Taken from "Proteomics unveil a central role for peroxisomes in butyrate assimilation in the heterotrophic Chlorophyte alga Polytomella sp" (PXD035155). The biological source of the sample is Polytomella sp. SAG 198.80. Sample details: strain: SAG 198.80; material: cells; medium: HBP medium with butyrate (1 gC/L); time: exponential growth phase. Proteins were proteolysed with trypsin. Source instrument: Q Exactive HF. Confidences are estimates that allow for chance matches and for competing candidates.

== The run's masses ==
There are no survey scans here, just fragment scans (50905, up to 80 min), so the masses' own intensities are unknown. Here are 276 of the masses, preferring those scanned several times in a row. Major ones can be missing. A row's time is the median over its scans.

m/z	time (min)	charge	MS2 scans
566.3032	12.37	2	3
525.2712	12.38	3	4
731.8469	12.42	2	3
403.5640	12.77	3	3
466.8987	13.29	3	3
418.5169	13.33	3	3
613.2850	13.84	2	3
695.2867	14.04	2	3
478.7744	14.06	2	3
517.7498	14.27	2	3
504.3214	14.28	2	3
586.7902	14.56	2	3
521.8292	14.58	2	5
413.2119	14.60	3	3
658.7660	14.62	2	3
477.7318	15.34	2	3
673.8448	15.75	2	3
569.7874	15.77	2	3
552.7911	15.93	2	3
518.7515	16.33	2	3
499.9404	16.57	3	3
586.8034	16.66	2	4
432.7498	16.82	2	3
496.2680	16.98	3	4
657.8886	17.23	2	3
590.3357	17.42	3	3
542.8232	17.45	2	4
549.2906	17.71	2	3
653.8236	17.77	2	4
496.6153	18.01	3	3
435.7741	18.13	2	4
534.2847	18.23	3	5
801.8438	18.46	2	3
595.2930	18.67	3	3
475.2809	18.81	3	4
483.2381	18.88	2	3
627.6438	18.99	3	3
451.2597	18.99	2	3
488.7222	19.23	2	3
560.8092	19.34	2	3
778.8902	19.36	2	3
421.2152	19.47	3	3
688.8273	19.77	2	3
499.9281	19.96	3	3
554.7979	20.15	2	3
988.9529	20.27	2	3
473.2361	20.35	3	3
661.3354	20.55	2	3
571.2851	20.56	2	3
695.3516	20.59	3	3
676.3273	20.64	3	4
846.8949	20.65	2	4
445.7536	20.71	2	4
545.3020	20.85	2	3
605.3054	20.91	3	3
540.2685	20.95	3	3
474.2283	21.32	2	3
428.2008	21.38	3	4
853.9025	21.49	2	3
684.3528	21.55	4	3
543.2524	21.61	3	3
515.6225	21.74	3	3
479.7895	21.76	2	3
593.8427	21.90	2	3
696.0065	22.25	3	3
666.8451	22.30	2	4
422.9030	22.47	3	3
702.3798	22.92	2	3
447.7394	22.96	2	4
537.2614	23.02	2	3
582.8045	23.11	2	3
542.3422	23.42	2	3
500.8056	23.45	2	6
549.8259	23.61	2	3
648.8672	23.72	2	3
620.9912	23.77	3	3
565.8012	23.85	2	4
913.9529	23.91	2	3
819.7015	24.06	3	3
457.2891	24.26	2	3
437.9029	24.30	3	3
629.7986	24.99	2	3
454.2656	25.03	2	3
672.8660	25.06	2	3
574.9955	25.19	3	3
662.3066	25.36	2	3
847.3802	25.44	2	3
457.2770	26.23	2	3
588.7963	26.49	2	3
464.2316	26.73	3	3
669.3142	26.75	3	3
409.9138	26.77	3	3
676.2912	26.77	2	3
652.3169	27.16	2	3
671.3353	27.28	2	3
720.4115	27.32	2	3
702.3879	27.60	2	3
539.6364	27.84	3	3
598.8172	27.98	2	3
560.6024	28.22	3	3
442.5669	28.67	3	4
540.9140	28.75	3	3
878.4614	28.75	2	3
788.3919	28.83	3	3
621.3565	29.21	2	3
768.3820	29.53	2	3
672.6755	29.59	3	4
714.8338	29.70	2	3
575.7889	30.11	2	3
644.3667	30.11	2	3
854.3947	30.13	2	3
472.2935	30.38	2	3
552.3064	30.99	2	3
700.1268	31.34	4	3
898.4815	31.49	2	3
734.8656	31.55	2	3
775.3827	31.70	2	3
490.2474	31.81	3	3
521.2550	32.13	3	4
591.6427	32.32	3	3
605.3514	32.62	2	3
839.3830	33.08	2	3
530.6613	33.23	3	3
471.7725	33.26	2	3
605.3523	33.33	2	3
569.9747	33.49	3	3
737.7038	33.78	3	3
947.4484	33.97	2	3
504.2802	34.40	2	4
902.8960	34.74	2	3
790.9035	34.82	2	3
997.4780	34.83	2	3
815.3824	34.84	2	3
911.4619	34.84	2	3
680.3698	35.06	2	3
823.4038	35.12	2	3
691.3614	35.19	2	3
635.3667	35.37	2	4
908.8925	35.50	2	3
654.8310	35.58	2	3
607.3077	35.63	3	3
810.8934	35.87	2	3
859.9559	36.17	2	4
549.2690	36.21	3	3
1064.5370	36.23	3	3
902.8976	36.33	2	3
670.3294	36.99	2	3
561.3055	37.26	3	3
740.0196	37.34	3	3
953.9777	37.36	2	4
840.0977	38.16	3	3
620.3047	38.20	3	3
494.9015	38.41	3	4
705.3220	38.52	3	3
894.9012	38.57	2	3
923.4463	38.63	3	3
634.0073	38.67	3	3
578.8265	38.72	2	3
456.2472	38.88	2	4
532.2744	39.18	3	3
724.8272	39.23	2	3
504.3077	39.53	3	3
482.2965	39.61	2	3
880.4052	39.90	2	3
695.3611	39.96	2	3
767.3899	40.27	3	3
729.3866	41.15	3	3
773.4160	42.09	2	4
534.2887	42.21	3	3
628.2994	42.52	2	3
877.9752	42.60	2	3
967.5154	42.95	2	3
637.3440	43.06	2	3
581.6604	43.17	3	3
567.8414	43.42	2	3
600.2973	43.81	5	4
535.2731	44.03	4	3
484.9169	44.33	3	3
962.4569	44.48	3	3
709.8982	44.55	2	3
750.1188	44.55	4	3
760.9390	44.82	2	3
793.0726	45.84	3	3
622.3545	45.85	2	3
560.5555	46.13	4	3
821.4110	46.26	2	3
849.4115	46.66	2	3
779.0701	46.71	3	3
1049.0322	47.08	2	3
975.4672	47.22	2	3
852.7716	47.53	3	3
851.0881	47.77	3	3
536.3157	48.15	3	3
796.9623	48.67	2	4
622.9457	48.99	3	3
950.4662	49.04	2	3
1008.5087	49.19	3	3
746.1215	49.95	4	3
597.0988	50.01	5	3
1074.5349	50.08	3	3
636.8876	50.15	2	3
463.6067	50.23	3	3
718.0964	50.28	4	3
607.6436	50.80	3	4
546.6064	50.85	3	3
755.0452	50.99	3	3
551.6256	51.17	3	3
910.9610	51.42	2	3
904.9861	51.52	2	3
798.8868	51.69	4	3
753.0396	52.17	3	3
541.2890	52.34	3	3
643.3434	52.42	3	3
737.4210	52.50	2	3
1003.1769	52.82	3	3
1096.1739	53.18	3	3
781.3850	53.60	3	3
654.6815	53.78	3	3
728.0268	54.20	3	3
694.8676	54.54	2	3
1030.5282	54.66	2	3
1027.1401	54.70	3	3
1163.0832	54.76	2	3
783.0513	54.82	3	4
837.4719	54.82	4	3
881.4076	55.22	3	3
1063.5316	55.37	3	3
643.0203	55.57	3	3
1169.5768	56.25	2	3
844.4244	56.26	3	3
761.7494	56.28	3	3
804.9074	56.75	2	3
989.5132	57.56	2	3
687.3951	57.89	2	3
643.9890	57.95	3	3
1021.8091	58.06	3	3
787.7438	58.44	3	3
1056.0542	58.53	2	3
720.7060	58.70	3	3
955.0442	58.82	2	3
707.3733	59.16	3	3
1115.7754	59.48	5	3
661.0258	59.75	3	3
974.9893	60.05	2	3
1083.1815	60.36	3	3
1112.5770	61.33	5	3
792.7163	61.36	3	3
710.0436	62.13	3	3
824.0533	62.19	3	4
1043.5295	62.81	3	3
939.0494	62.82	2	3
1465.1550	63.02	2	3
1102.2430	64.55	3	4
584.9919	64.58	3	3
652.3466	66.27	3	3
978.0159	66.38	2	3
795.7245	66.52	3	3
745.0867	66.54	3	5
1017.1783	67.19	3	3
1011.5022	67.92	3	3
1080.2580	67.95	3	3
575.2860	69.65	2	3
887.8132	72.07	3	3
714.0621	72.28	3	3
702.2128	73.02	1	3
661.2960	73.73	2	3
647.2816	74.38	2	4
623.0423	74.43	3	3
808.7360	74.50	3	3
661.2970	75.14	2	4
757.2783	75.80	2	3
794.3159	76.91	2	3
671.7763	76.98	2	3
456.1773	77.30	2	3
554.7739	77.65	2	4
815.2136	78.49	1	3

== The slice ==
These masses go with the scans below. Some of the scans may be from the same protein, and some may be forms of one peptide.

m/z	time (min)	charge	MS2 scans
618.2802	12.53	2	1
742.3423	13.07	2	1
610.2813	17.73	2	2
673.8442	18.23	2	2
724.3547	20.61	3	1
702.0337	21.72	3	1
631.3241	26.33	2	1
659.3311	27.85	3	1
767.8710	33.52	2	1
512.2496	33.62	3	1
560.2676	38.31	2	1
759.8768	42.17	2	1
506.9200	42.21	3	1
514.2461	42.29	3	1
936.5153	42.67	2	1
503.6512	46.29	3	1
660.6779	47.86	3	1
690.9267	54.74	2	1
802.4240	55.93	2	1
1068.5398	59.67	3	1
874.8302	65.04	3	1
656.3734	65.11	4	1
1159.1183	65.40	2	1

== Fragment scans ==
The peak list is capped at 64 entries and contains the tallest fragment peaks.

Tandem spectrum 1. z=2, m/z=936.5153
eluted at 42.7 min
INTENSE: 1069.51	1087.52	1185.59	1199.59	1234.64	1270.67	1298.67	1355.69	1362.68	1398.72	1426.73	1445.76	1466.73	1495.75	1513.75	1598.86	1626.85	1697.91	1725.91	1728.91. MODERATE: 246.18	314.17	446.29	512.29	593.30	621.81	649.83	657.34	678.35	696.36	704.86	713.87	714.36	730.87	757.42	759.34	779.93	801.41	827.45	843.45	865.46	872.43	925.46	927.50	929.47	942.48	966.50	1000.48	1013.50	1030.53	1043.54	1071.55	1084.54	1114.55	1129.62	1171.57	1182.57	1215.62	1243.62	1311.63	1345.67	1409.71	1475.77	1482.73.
Matches:
* AIELPDRFENIGASLVK, confident
What each peak is: 246.18 = y2, 314.17 = b3, 593.30 = b10 2+, 649.83 = b11 2+, 678.35 = b12 2+, 704.86 = b13-H2O 2+, 713.87 = b13 2+, 759.34 = int. PDRFEN, 779.93 = y14 2+, 927.50 = precursor-H2O 2+, 1071.55 = b9, 1185.59 = b10, 1270.67 = a11, 1298.67 = b11, 1355.69 = b12, 1409.71 = b13-NH3, 1426.73 = b13, 1445.76 = y13, 1495.75 = b14-H2O, 1513.75 = b14, 1598.86 = a15, 1626.85 = b15, 1697.91 = a16, 1725.91 = b16

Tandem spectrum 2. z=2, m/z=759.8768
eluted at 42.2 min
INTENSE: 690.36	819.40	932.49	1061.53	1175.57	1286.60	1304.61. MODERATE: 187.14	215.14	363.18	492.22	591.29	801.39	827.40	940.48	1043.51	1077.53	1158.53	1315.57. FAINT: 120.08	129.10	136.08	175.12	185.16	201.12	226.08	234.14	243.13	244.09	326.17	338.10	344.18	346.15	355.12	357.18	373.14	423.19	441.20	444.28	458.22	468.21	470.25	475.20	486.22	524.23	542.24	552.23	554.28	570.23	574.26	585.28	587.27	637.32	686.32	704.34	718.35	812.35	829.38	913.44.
Matches:
* TLENELEVVEGMR, confident
What each peak is: 175.12 = y1, 187.14 = a2, 215.14 = b2, 226.08 = int. EN-H2O, 243.13 = int. LE, 244.09 = int. EN, 326.17 = b3-H2O, 344.18 = b3, 346.15 = y3-NH3, 355.12 = int. ENE-H2O, 357.18 = int. LEN, 363.18 = y3, 373.14 = int. ENE, 441.20 = b4-NH3, 458.22 = b4, 475.20 = y4-NH3, 486.22 = int. LENE, 492.22 = y4, 570.23 = b5-NH3, 574.26 = y5-NH3, 587.27 = b5, 591.29 = y5, 690.36 = y6, 801.39 = y7-H2O, 819.40 = y7, 932.49 = y8, 1043.51 = y9-H2O, 1061.53 = y9, 1158.53 = y10-NH3, 1175.57 = y10, 1286.60 = y11-H2O, 1304.61 = y11

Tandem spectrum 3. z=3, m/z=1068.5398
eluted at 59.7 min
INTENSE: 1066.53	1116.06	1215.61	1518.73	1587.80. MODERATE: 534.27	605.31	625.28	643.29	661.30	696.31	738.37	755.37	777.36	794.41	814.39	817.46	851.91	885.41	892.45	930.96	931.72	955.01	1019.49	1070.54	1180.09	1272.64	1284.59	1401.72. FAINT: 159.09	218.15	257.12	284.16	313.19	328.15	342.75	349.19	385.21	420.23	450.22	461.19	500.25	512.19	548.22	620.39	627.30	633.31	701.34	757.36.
Matches:
* ISTTEEIAQVGTISAN(deam)GEREIGDLIANAMAK, probable
What each peak is: 218.15 = y2, 257.12 = int. ANA, 284.16 = b3-H2O, 313.19 = int. IAQ, 349.19 = y3, 385.21 = b4-H2O, 420.23 = y4, 534.27 = y5, 605.31 = y6, 643.29 = b6-H2O, 661.30 = b6, 794.41 = y15 2+, 851.91 = y16 2+, 930.96 = y18 2+, 1066.53 = y21 2+, 1116.06 = y22 2+, 1180.09 = y23 2+, 1215.61 = y24 2+, 1587.80 = y15

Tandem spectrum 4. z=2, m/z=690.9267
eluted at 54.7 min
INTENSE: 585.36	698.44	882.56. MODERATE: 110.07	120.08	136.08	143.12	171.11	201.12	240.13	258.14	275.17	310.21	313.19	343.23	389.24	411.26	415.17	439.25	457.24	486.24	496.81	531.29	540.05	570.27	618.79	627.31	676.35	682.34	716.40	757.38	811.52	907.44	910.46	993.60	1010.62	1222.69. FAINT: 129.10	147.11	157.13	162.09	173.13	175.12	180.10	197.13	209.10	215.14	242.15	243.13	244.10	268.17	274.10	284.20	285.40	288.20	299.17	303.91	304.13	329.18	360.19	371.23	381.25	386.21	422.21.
Matches:
* ISGLQALLPVLEK, confident
What each peak is: 129.10 = y1-H2O, 143.12 = int. GL-CO, 147.11 = y1, 171.11 = int. GL, 173.13 = a2, 197.13 = int. PV, 201.12 = b2, 215.14 = int. LE-CO, 240.13 = b3-H2O, 242.15 = int. LQ, 243.13 = int. LE, 258.14 = b3, 299.17 = int. GLQ, 310.21 = int. LPV, 313.19 = int. LQA, 343.23 = a4, 371.23 = b4, 389.24 = y3, 439.25 = int. PVLE, 496.81 = y9-H2O 2+, 585.36 = y5, 698.44 = y6, 811.52 = y7, 882.56 = y8, 993.60 = y9-NH3, 1010.62 = y9

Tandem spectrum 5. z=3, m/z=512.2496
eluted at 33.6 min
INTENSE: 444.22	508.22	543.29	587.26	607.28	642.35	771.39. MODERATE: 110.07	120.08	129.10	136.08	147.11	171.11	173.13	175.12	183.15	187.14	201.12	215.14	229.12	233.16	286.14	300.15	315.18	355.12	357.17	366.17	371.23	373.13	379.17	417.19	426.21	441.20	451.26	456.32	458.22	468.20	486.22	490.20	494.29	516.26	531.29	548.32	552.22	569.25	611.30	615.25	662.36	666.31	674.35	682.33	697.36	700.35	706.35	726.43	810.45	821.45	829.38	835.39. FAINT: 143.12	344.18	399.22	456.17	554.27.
Against scan 2, the neutral mass is about 15.99 Da heavier. Shared peaks include scan 2's b2, b3, b4, b5 and y1. Moved by the same mass: scan 2's y3 to 379.17, y4 to 508.22, y5 to 607.28, y6 to 706.35, y7 to 835.39.
Matches:
* TLENELEVVEGM(ox)R, confident
What each peak is: 175.12 = y1, 187.14 = a2, 215.14 = b2, 286.14 = int. VEG, 315.18 = y3-CH4SO, 344.18 = b3, 355.12 = int. ENE-H2O, 357.17 = int. LEN, 373.13 = int. ENE, 379.17 = y3, 441.20 = b4-NH3, 444.22 = y4-CH4SO, 458.22 = b4, 486.22 = int. LENE, 490.20 = y4-H2O, 508.22 = y4, 543.29 = y5-CH4SO, 569.25 = b5-H2O, 587.26 = b5, 607.28 = y5, 642.35 = y6-CH4SO, 682.33 = b6-H2O, 700.35 = b6, 706.35 = y6, 771.39 = y7-CH4SO, 829.38 = b7, 835.39 = y7

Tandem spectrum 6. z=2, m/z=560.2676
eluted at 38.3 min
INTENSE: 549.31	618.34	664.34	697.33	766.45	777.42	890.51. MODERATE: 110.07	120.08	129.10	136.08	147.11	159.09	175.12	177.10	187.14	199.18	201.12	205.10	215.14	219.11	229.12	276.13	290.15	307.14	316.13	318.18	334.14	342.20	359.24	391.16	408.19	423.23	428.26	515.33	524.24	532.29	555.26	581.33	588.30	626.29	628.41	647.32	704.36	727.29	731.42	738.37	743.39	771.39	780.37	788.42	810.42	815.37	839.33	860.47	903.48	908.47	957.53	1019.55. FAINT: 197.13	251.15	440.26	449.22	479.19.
Matches:
* GFAFAAFTC(cam)K, probable
What each peak is: 120.08 = immonium F, 129.10 = y1-H2O, 147.11 = y1, 177.10 = a2, 205.10 = b2, 276.13 = b3, 307.14 = y2, 391.16 = y3-NH3, 408.19 = y3, 449.22 = y8-H2O 2+, 555.26 = y4, 626.29 = y5, 697.33 = y6

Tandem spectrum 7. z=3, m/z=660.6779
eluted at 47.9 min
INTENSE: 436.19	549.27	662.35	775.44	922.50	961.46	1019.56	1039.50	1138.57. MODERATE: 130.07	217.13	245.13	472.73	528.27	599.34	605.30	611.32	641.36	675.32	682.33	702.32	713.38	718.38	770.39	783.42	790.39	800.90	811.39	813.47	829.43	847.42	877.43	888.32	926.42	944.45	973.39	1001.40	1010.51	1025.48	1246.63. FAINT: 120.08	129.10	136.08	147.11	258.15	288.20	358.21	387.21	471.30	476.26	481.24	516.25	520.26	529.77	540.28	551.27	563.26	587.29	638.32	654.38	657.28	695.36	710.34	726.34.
Matches:
* TM(ox)KVELENPFILLC(cam)EK, confident
What each peak is: 120.08 = immonium F, 129.10 = y1-H2O, 147.11 = y1, 217.13 = int. PF-CO, 245.13 = int. PF, 258.15 = y2-H2O, 358.21 = int. PFI, 387.21 = int. LLC(cam), 436.19 = y3, 471.30 = int. PFIL, 472.73 = b8-NH3 2+, 476.26 = b4, 481.24 = b8 2+, 516.25 = int. LLC(cam)E, 529.77 = b9 2+, 549.27 = y4, 587.29 = b5-H2O, 605.30 = b5, 662.35 = y5, 718.38 = b6, 775.44 = y6, 847.42 = b7, 922.50 = y7, 961.46 = b8, 1019.56 = y8

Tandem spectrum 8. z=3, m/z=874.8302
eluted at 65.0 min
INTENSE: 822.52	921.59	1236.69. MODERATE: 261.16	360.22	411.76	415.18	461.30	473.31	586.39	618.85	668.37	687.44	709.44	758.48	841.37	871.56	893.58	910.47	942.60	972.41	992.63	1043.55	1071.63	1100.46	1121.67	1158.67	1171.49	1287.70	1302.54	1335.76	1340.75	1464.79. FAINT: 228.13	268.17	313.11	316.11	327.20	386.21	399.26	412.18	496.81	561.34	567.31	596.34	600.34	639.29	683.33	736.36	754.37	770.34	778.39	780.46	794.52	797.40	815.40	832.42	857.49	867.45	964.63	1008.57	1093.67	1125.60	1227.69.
Matches:
* TQRPLLIVAEDVESEALATLIVNK, confident
What each peak is: 261.16 = y2, 316.11 = int. AED, 327.20 = int. IVN, 360.22 = y3, 386.21 = b3, 399.26 = int. LATL, 411.76 = b7 2+, 415.18 = int. VAED, 461.30 = b8 2+, 473.31 = y4, 496.81 = b9 2+, 561.34 = b10 2+, 586.39 = y5, 618.85 = b11 2+, 687.44 = y6, 709.44 = b6, 758.48 = y7, 794.52 = a7, 822.52 = b7, 867.45 = b16-H2O 2+, 871.56 = y8, 921.59 = b8, 942.60 = y9, 964.63 = a9, 992.63 = b9, 1071.63 = y10, 1093.67 = a10, 1121.67 = b10, 1158.67 = y11, 1236.69 = b11, 1335.76 = b12

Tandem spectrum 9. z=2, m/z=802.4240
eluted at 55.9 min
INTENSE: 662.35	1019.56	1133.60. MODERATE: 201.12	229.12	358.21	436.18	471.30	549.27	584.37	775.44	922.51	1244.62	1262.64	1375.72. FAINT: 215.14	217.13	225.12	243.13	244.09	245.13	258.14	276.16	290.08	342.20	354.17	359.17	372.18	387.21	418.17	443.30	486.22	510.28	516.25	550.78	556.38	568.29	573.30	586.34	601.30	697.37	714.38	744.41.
Compared with scan 7, the neutral mass is about 376.18 Da lighter. Shared peaks include scan 7's y3, y4, y5, y6, y7 and y8. Shifted by that mass: that scan's b5 to 229.12 (b2 here), b6 to 342.20 (b3 here).
Matches:
* VELENPFILLC(cam)EK, confident
What each peak is: 201.12 = a2, 215.14 = int. EL-CO, 217.13 = int. PF-CO, 225.12 = int. EL-H2O, 229.12 = b2, 243.13 = int. EL, 244.09 = int. EN, 245.13 = int. PF, 258.14 = y2-H2O, 276.16 = y2, 290.08 = int. C(cam)E, 342.20 = b3, 354.17 = int. ELE-H2O, 358.21 = int. PFI, 359.17 = int. NPF, 372.18 = int. ELE, 387.21 = int. LLC(cam), 418.17 = y3-H2O, 436.18 = y3, 486.22 = int. ELEN, 510.28 = y8 2+, 516.25 = int. LLC(cam)E, 549.27 = y4, 662.35 = y5, 744.41 = int. PFILLC(cam), 775.44 = y6, 922.51 = y7, 1019.56 = y8, 1133.60 = y9, 1262.64 = y10, 1375.72 = y11

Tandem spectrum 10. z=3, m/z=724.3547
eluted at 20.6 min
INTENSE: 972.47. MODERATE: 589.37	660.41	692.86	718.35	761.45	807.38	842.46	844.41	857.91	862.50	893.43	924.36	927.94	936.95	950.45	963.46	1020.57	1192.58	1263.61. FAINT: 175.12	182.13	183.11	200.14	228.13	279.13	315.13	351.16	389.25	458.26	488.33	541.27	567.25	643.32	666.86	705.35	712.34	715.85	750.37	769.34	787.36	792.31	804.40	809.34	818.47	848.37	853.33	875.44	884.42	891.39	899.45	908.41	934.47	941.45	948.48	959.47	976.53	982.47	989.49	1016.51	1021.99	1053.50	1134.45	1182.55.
Matches:
* QVASATNDVAGDGTTTATVLTR, carrying a sodium ion in place of a proton (+21.982 Da) at an undetermined site, probable
What each peak is: 175.12 = y1, 200.14 = a2, 228.13 = b2, 389.25 = y3, 541.27 = b6-NH3, 589.37 = y5, 643.32 = y13 2+, 660.41 = y6, 692.86 = y14 2+, 718.35 = precursor-H2O 3+, 750.37 = y15 2+, 761.45 = y7, 769.34 = b8-H2O, 787.36 = b8, 807.38 = y16 2+, 857.91 = y17 2+, 862.50 = y8, 884.42 = y18-H2O 2+, 893.43 = y18 2+, 927.94 = y19-H2O 2+, 936.95 = y19 2+, 963.46 = y20-H2O 2+, 972.47 = y20 2+, 1020.57 = y10, 1021.99 = y21 2+, 1134.45 = b12-NH3

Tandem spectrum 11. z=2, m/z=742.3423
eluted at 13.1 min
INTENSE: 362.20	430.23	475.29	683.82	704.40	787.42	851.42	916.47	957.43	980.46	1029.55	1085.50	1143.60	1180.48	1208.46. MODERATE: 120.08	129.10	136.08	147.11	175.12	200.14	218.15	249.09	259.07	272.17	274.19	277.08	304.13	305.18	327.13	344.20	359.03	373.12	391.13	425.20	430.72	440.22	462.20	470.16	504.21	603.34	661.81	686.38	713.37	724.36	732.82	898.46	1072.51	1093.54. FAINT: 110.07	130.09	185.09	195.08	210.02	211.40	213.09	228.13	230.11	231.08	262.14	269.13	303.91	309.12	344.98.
Matches:
* M(ox)ENLEM(ox)TQLGSAK, confident
What each peak is: 129.10 = y1-H2O, 130.09 = y1-NH3, 147.11 = y1, 200.14 = y2-H2O, 213.09 = b2-CH4SO, 218.15 = y2, 249.09 = a2, 259.07 = b2-H2O, 277.08 = b2, 305.18 = y3, 327.13 = b3-CH4SO, 362.20 = y4, 373.12 = b3-H2O, 391.13 = b3, 440.22 = b4-CH4SO, 475.29 = y5, 504.21 = b4, 603.34 = y6, 686.38 = y7-H2O, 704.40 = y7, 851.42 = y8, 916.47 = y9-CH4SO, 1029.55 = y10-CH4SO, 1143.60 = y11-CH4SO

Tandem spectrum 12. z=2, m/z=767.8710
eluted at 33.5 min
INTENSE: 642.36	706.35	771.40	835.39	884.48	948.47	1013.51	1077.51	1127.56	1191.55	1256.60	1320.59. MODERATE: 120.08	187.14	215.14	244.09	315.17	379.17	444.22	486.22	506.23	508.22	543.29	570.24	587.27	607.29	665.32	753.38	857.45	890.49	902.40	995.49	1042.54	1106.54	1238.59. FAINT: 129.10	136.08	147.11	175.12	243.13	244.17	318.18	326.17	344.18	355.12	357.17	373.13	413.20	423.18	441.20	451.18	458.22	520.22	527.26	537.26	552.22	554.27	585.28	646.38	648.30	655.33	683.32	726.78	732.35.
Same neutral mass as scan 5, in a different charge state and at about the same time. Recurring here: that scan's b4, b5, y1, y3, y4, y5, y6 and y7.
Matches:
* TLENELEVVEGM(ox)R, confident
What each peak is: 175.12 = y1, 187.14 = a2, 215.14 = b2, 315.17 = y3-CH4SO, 326.17 = b3-H2O, 344.18 = b3, 355.12 = int. ENE-H2O, 357.17 = int. LEN, 373.13 = int. ENE, 379.17 = y3, 441.20 = b4-NH3, 444.22 = y4-CH4SO, 458.22 = b4, 486.22 = int. LENE, 508.22 = y4, 543.29 = y5-CH4SO, 570.24 = b5-NH3, 587.27 = b5, 607.29 = y5, 642.36 = y6-CH4SO, 683.32 = b6-NH3, 706.35 = y6, 771.40 = y7-CH4SO, 835.39 = y7, 884.48 = y8-CH4SO, 948.47 = y8, 1077.51 = y9, 1127.56 = y10-CH4SO, 1191.55 = y10, 1256.60 = y11-CH4SO, 1320.59 = y11

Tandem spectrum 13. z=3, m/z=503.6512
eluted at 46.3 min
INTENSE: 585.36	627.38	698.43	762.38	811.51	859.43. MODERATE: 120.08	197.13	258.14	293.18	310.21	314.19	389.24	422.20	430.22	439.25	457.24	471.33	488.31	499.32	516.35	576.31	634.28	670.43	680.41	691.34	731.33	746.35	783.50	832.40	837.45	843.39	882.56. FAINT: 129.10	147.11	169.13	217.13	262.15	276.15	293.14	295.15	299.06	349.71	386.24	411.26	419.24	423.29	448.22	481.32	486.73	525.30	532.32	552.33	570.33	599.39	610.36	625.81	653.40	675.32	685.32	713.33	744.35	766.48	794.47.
Compared with scan 4, this peptide measures about 128.09 Da heavier. Shared peaks include that scan's y1, y3, y5 and y8. Shifted by that mass: scan 4's b3 to 386.24 (b4 here), b4 to 499.32 (b5 here).
Matches:
* KISGLQALLPVLEK, confident
What each peak is: 129.10 = y1-H2O, 147.11 = y1, 169.13 = int. PV-CO, 197.13 = int. PV, 258.14 = y2-H2O, 276.15 = y2, 293.18 = y5 2+, 310.21 = int. LPV, 314.19 = b6 2+, 349.71 = b7 2+, 386.24 = b4, 389.24 = y3, 423.29 = int. LLPV, 439.25 = int. PVLE, 471.33 = a5, 481.32 = b5-H2O, 488.31 = y4, 499.32 = b5, 585.36 = y5, 599.39 = a6, 610.36 = b6-NH3, 627.38 = b6, 670.43 = a7, 680.41 = b7-H2O, 698.43 = b7, 794.47 = b8-NH3, 811.51 = b8, 882.56 = y8

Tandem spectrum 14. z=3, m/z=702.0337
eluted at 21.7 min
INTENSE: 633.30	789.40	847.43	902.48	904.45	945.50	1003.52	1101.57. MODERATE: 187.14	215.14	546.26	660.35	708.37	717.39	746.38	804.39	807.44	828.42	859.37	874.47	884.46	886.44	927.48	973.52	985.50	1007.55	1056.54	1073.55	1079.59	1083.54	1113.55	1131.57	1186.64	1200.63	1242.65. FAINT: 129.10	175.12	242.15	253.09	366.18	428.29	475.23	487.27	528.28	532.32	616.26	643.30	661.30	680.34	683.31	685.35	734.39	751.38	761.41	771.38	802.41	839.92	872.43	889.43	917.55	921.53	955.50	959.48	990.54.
Matches:
* KISTTEEIAQVGTISANGER, confident
What each peak is: 175.12 = y1, 475.23 = y4, 487.27 = b9 2+, 546.26 = y5, 616.26 = y6-NH3, 633.30 = y6, 660.35 = b6, 746.38 = y7, 761.41 = a7, 771.38 = b7-H2O, 789.40 = b7, 847.43 = y8, 884.46 = b8-H2O, 886.44 = y9-H2O, 902.48 = b8, 904.45 = y9, 955.50 = b9-H2O, 973.52 = b9, 985.50 = y10-H2O, 1003.52 = y10, 1101.57 = b10, 1113.55 = y11-H2O, 1131.57 = y11, 1200.63 = b11
Probably co-isolated: TILQVEGQTGLNK (2+), giving 215.14 = b2, 717.39 = y7, 945.50 = y9, 1073.55 = y10, 1186.64 = y11

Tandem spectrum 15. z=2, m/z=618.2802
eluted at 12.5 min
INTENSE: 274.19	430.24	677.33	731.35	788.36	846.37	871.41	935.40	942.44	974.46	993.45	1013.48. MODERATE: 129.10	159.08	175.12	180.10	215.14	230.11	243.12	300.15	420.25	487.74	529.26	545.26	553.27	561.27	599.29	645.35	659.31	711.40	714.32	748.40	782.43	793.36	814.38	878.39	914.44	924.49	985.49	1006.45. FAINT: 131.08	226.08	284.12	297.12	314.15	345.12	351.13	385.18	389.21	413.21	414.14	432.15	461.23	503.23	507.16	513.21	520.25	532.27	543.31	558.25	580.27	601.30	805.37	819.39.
Matches:
* SAAAGM(ox)NPMDVR, confident
What each peak is: 131.08 = a2, 159.08 = b2, 175.12 = y1, 230.11 = b3, 274.19 = y2, 389.21 = y3, 503.23 = y4-NH3, 599.29 = y5-H2O, 714.32 = y6-NH3, 731.35 = y6, 871.41 = y8-CH4SO, 878.39 = y7, 935.40 = y8, 942.44 = y9-CH4SO, 1006.45 = y9, 1013.48 = y10-CH4SO

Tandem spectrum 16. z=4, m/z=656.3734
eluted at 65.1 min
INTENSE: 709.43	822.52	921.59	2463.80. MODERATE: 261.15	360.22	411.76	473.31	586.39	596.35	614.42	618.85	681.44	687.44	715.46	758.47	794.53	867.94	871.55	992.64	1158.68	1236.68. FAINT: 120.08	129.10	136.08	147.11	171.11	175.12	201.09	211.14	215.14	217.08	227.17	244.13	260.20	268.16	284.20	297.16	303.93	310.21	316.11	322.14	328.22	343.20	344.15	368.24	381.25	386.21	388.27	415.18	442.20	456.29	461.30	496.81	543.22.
The same neutral mass as scan 8, in a different charge state and at about the same time. Shared peaks include scan 8's y2, y3, y4, y5, y6, y7, y8 and y11.
Matches:
* TQRPLLIVAEDVESEALATLIVNK, confident
What each peak is: 129.10 = y1-H2O, 147.11 = y1, 171.11 = int. VA, 201.09 = int. AE, 211.14 = int. PL, 215.14 = int. TL, 217.08 = int. ES, 227.17 = int. LL, 244.13 = y2-NH3, 261.15 = y2, 284.20 = int. IVA, 310.21 = int. TLI-H2O, 316.11 = int. AED, 328.22 = int. TLI, 343.20 = y3-NH3, 344.15 = int. EDV, 360.22 = y3, 386.21 = b3, 411.76 = b7 2+, 415.18 = int. VAED, 456.29 = y4-NH3, 461.30 = b8 2+, 473.31 = y4, 496.81 = b9 2+, 586.39 = y5, 596.35 = b5, 618.85 = b11 2+, 681.44 = a6, 687.44 = y6, 709.43 = b6, 758.47 = y7, 794.53 = a7, 822.52 = b7, 867.94 = b16-NH3 2+, 871.55 = y8, 921.59 = b8, 992.64 = b9, 1158.68 = y11, 1236.68 = b11

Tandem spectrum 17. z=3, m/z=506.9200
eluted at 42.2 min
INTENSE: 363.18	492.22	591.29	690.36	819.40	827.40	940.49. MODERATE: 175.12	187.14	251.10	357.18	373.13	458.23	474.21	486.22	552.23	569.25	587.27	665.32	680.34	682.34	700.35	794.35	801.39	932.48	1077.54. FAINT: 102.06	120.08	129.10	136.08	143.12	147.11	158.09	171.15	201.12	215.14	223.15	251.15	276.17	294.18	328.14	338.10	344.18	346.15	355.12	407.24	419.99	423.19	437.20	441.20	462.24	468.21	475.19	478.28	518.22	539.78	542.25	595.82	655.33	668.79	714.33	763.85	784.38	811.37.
Same neutral mass as scan 2, in a different charge state and at about the same time. Shared peaks include that scan's b5, y1, y3, y4, y5, y6, y7 and y8.
Matches:
* TLENELEVVEGMR, confident
What each peak is: 102.06 = immonium E, 158.09 = y1-NH3, 175.12 = y1, 187.14 = a2, 215.14 = b2, 344.18 = b3, 346.15 = y3-NH3, 355.12 = int. ENE-H2O, 357.18 = int. LEN, 363.18 = y3, 373.13 = int. ENE, 441.20 = b4-NH3, 458.23 = b4, 474.21 = y4-H2O, 475.19 = y4-NH3, 486.22 = int. LENE, 492.22 = y4, 569.25 = b5-H2O, 587.27 = b5, 591.29 = y5, 682.34 = b6-H2O, 690.36 = y6, 700.35 = b6, 801.39 = y7-H2O, 819.40 = y7, 932.48 = y8

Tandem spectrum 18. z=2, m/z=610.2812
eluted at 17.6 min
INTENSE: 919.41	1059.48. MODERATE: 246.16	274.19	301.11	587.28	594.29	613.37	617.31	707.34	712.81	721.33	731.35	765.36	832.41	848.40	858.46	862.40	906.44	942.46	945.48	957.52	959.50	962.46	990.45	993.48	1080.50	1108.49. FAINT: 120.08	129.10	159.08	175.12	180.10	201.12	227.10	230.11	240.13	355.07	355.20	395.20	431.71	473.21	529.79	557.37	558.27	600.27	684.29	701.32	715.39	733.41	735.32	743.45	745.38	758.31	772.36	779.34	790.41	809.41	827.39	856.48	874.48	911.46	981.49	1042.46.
Compared with scan 15, the neutral mass is about 16.00 Da lighter. The peaks in common include that scan's b2, b3, y1, y2 and y6. Moved by the same mass: scan 15's y8 to 919.41, y9 to 990.45.
Matches:
* SAAAGMNPMDVR, confident
What each peak is: 159.08 = b2, 175.12 = y1, 230.11 = b3, 274.19 = y2, 617.31 = y5, 731.35 = y6, 919.41 = y8, 990.45 = y9

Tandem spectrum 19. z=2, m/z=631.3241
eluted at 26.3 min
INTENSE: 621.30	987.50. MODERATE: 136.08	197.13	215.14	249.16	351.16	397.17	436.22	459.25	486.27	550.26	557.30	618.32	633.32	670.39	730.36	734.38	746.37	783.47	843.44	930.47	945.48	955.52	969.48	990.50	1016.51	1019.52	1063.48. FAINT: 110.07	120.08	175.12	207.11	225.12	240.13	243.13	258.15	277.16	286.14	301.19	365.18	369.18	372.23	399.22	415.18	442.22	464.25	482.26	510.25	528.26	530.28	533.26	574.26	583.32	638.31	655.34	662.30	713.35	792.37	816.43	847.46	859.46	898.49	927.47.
Matches:
* EIGDLIANAM(ox)AK, confident
What each peak is: 215.14 = a2, 225.12 = b2-H2O, 243.13 = b2, 286.14 = int. IGD, 301.19 = y3-CH4SO, 365.18 = y3, 397.17 = b4-H2O, 399.22 = int. IGDL, 415.18 = b4, 436.22 = y4, 486.27 = y5-CH4SO, 510.25 = b5-H2O, 528.26 = b5, 550.26 = y5, 557.30 = y6-CH4SO, 621.30 = y6, 670.39 = y7-CH4SO, 734.38 = y7, 783.47 = y8-CH4SO, 847.46 = y8, 945.48 = y9-NH3, 955.52 = y10-CH4SO, 1019.52 = y10

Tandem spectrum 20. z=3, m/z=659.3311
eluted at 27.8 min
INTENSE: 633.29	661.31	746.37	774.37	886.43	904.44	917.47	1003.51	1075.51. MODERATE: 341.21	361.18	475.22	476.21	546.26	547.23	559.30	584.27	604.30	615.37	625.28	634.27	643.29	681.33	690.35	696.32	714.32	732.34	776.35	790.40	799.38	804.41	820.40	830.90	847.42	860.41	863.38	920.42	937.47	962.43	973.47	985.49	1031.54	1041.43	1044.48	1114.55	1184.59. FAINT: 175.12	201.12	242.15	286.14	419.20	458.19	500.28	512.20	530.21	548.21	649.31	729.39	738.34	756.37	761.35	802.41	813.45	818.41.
Against scan 14, this peptide measures about 128.11 Da lighter. Shared peaks include scan 14's y1, y4, y5, y6, y7, y8, y9 and y10. Moved by the same mass: scan 14's b10 to 973.47 (b9 here).
Matches:
* ISTTEEIAQVGTISANGER, probable
What each peak is: 175.12 = y1, 201.12 = b2, 361.18 = y3, 458.19 = y4-NH3, 475.22 = y4, 546.26 = y5, 633.29 = y6, 643.29 = b6-H2O, 661.31 = b6, 746.37 = y7, 756.37 = b7-H2O, 847.42 = y8, 886.43 = y9-H2O, 904.44 = y9, 973.47 = b9, 985.49 = y10-H2O, 1003.51 = y10, 1114.55 = y11-NH3, 1184.59 = y12-H2O

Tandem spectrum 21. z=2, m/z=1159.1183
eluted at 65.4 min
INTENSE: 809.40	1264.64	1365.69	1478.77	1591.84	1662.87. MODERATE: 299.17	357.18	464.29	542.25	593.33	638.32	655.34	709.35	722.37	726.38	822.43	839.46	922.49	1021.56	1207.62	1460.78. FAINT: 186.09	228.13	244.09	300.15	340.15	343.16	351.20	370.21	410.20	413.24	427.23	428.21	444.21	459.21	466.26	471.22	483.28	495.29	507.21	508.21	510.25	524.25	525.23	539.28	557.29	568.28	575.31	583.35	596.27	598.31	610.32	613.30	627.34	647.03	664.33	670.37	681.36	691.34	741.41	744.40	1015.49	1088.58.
Matches:
* ANLQDIAILTGGEVISEELGFK, confident
What each peak is: 186.09 = b2, 228.13 = int. NL, 244.09 = int. QD, 299.17 = b3, 300.15 = int. DIA, 343.16 = int. GGEV, 351.20 = y3, 357.18 = int. LQD, 410.20 = b4-NH3, 427.23 = b4, 428.21 = int. QDIA, 459.21 = int. ISEE, 464.29 = y4, 471.22 = int. NLQD, 524.25 = b5-H2O, 525.23 = b5-NH3, 542.25 = b5, 575.31 = y5-H2O, 593.33 = y5, 627.34 = a6, 638.32 = b6-NH3, 655.34 = b6, 709.35 = b7-NH3, 722.37 = y6, 726.38 = b7, 809.40 = y7, 822.43 = b8-NH3, 839.46 = b8, 922.49 = y8, 1021.56 = y9, 1207.62 = y11, 1264.64 = y12, 1365.69 = y13, 1478.77 = y14, 1591.84 = y15

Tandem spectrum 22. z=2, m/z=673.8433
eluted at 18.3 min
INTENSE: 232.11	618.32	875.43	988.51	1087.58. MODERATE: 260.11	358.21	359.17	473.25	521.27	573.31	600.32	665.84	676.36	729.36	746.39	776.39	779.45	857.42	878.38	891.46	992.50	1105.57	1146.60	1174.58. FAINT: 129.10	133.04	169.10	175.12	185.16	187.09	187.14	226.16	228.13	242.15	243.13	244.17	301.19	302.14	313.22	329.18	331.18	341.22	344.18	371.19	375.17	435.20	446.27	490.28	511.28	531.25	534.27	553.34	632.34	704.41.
Matches:
* C(cam)VVIEQPYGGPK, confident
What each peak is: 129.10 = y1-H2O, 133.04 = a1, 226.16 = y2-H2O, 232.11 = a2, 243.13 = int. IE, 244.17 = y2, 260.11 = b2, 301.19 = y3, 331.18 = a3, 358.21 = y4, 359.17 = b3, 371.19 = int. IEQ, 375.17 = int. PYGG, 521.27 = y5, 618.32 = y6, 729.36 = b6, 746.39 = y7, 857.42 = y8-H2O, 875.43 = y8, 988.51 = y9, 1087.58 = y10

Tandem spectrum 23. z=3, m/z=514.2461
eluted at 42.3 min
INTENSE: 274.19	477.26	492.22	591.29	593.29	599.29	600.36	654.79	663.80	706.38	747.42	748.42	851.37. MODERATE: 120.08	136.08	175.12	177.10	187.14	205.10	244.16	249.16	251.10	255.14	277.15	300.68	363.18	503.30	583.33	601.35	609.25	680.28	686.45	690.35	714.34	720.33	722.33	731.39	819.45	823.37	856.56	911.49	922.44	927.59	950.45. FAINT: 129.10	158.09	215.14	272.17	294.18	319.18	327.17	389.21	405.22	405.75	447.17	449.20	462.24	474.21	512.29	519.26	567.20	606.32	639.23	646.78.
Against scan 2, this peptide measures about 21.98 Da heavier. Shared peaks include that scan's b2, y1, y3, y4, y5 and y6. Shifted by that mass: scan 2's b5 to 609.25.
Matches:
* TLENELEVVEGMR + a sodium ion in place of a proton (+21.982 Da) (site open), probable
What each peak is: 158.09 = y1-NH3, 175.12 = y1, 187.14 = a2, 215.14 = b2, 363.18 = y3, 474.21 = y4-H2O, 492.22 = y4, 591.29 = y5, 609.25 = b5, 654.79 = y11-H2O 2+, 663.80 = y11 2+, 690.35 = y6, 720.33 = y12 2+, 722.33 = b6, 823.37 = a7, 851.37 = b7, 950.45 = b8

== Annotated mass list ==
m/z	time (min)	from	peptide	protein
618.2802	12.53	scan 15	SAAAGM(ox)NPMDVR	Uncharacterized protein (A0A7S0V829)
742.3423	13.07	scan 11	M(ox)ENLEM(ox)TQLGSAK	Uncharacterized protein (A0A7S0V829)
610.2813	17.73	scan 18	SAAAGMNPMDVR	Uncharacterized protein (A0A7S0V829)
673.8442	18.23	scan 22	C(cam)VVIEQPYGGPK	Uncharacterized protein (A0A7S0V829)
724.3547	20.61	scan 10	QVASATNDVAGDGTTTATVLTR and a sodium ion in place of a proton (+21.982 Da), position not fixed by the fragments	Uncharacterized protein (A0A7S0V829)
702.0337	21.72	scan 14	KISTTEEIAQVGTISANGER	Uncharacterized protein (A0A7S0V829)
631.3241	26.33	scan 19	EIGDLIANAM(ox)AK	Uncharacterized protein (A0A7S0V829)
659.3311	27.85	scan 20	ISTTEEIAQVGTISANGER	Uncharacterized protein (A0A7S0V829)
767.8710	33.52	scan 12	TLENELEVVEGM(ox)R	Uncharacterized protein (A0A7S0V829)
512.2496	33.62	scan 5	TLENELEVVEGM(ox)R	Uncharacterized protein (A0A7S0V829)
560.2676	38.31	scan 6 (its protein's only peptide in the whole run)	GFAFAAFTC(cam)K	RRM domain-containing protein (A0A7S0VG84) (rests on one peptide)
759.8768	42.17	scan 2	TLENELEVVEGMR	Uncharacterized protein (A0A7S0V829)
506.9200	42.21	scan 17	TLENELEVVEGMR	Uncharacterized protein (A0A7S0V829)
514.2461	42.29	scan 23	TLENELEVVEGMR and a sodium ion in place of a proton (+21.982 Da), position not fixed by the fragments	Uncharacterized protein (A0A7S0V829)
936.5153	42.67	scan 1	AIELPDRFENIGASLVK	Uncharacterized protein (A0A7S0V829)
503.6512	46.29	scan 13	KISGLQALLPVLEK	Uncharacterized protein (A0A7S0V829)
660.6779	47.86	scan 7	TM(ox)KVELENPFILLC(cam)EK	Uncharacterized protein (A0A7S0V829)
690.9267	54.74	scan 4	ISGLQALLPVLEK	Uncharacterized protein (A0A7S0V829)
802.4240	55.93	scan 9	VELENPFILLC(cam)EK	Uncharacterized protein (A0A7S0V829)
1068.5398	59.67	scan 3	ISTTEEIAQVGTISAN(deam)GEREIGDLIANAMAK	Uncharacterized protein (A0A7S0V829)
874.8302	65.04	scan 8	TQRPLLIVAEDVESEALATLIVNK	Uncharacterized protein (A0A7S0V829)
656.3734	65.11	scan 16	TQRPLLIVAEDVESEALATLIVNK	Uncharacterized protein (A0A7S0V829)
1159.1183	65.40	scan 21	ANLQDIAILTGGEVISEELGFK	Uncharacterized protein (A0A7S0V829)

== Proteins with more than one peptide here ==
- Scans 1, 2, 3, 4, 5, 7, 8, 9, 10, 11, 12, 13, 14, 15, 16, 17, 18, 19, 20, 21, 22 and 23: 16 peptides of Uncharacterized protein (PPAR00522_LOCUS16354, A0A7S0V829, Polytomella parva). These scans cover residues 64-75, 86-124, 133-144, 164-195, 209-221, 237-266, 270-293 and 314-348 of its 409 residues.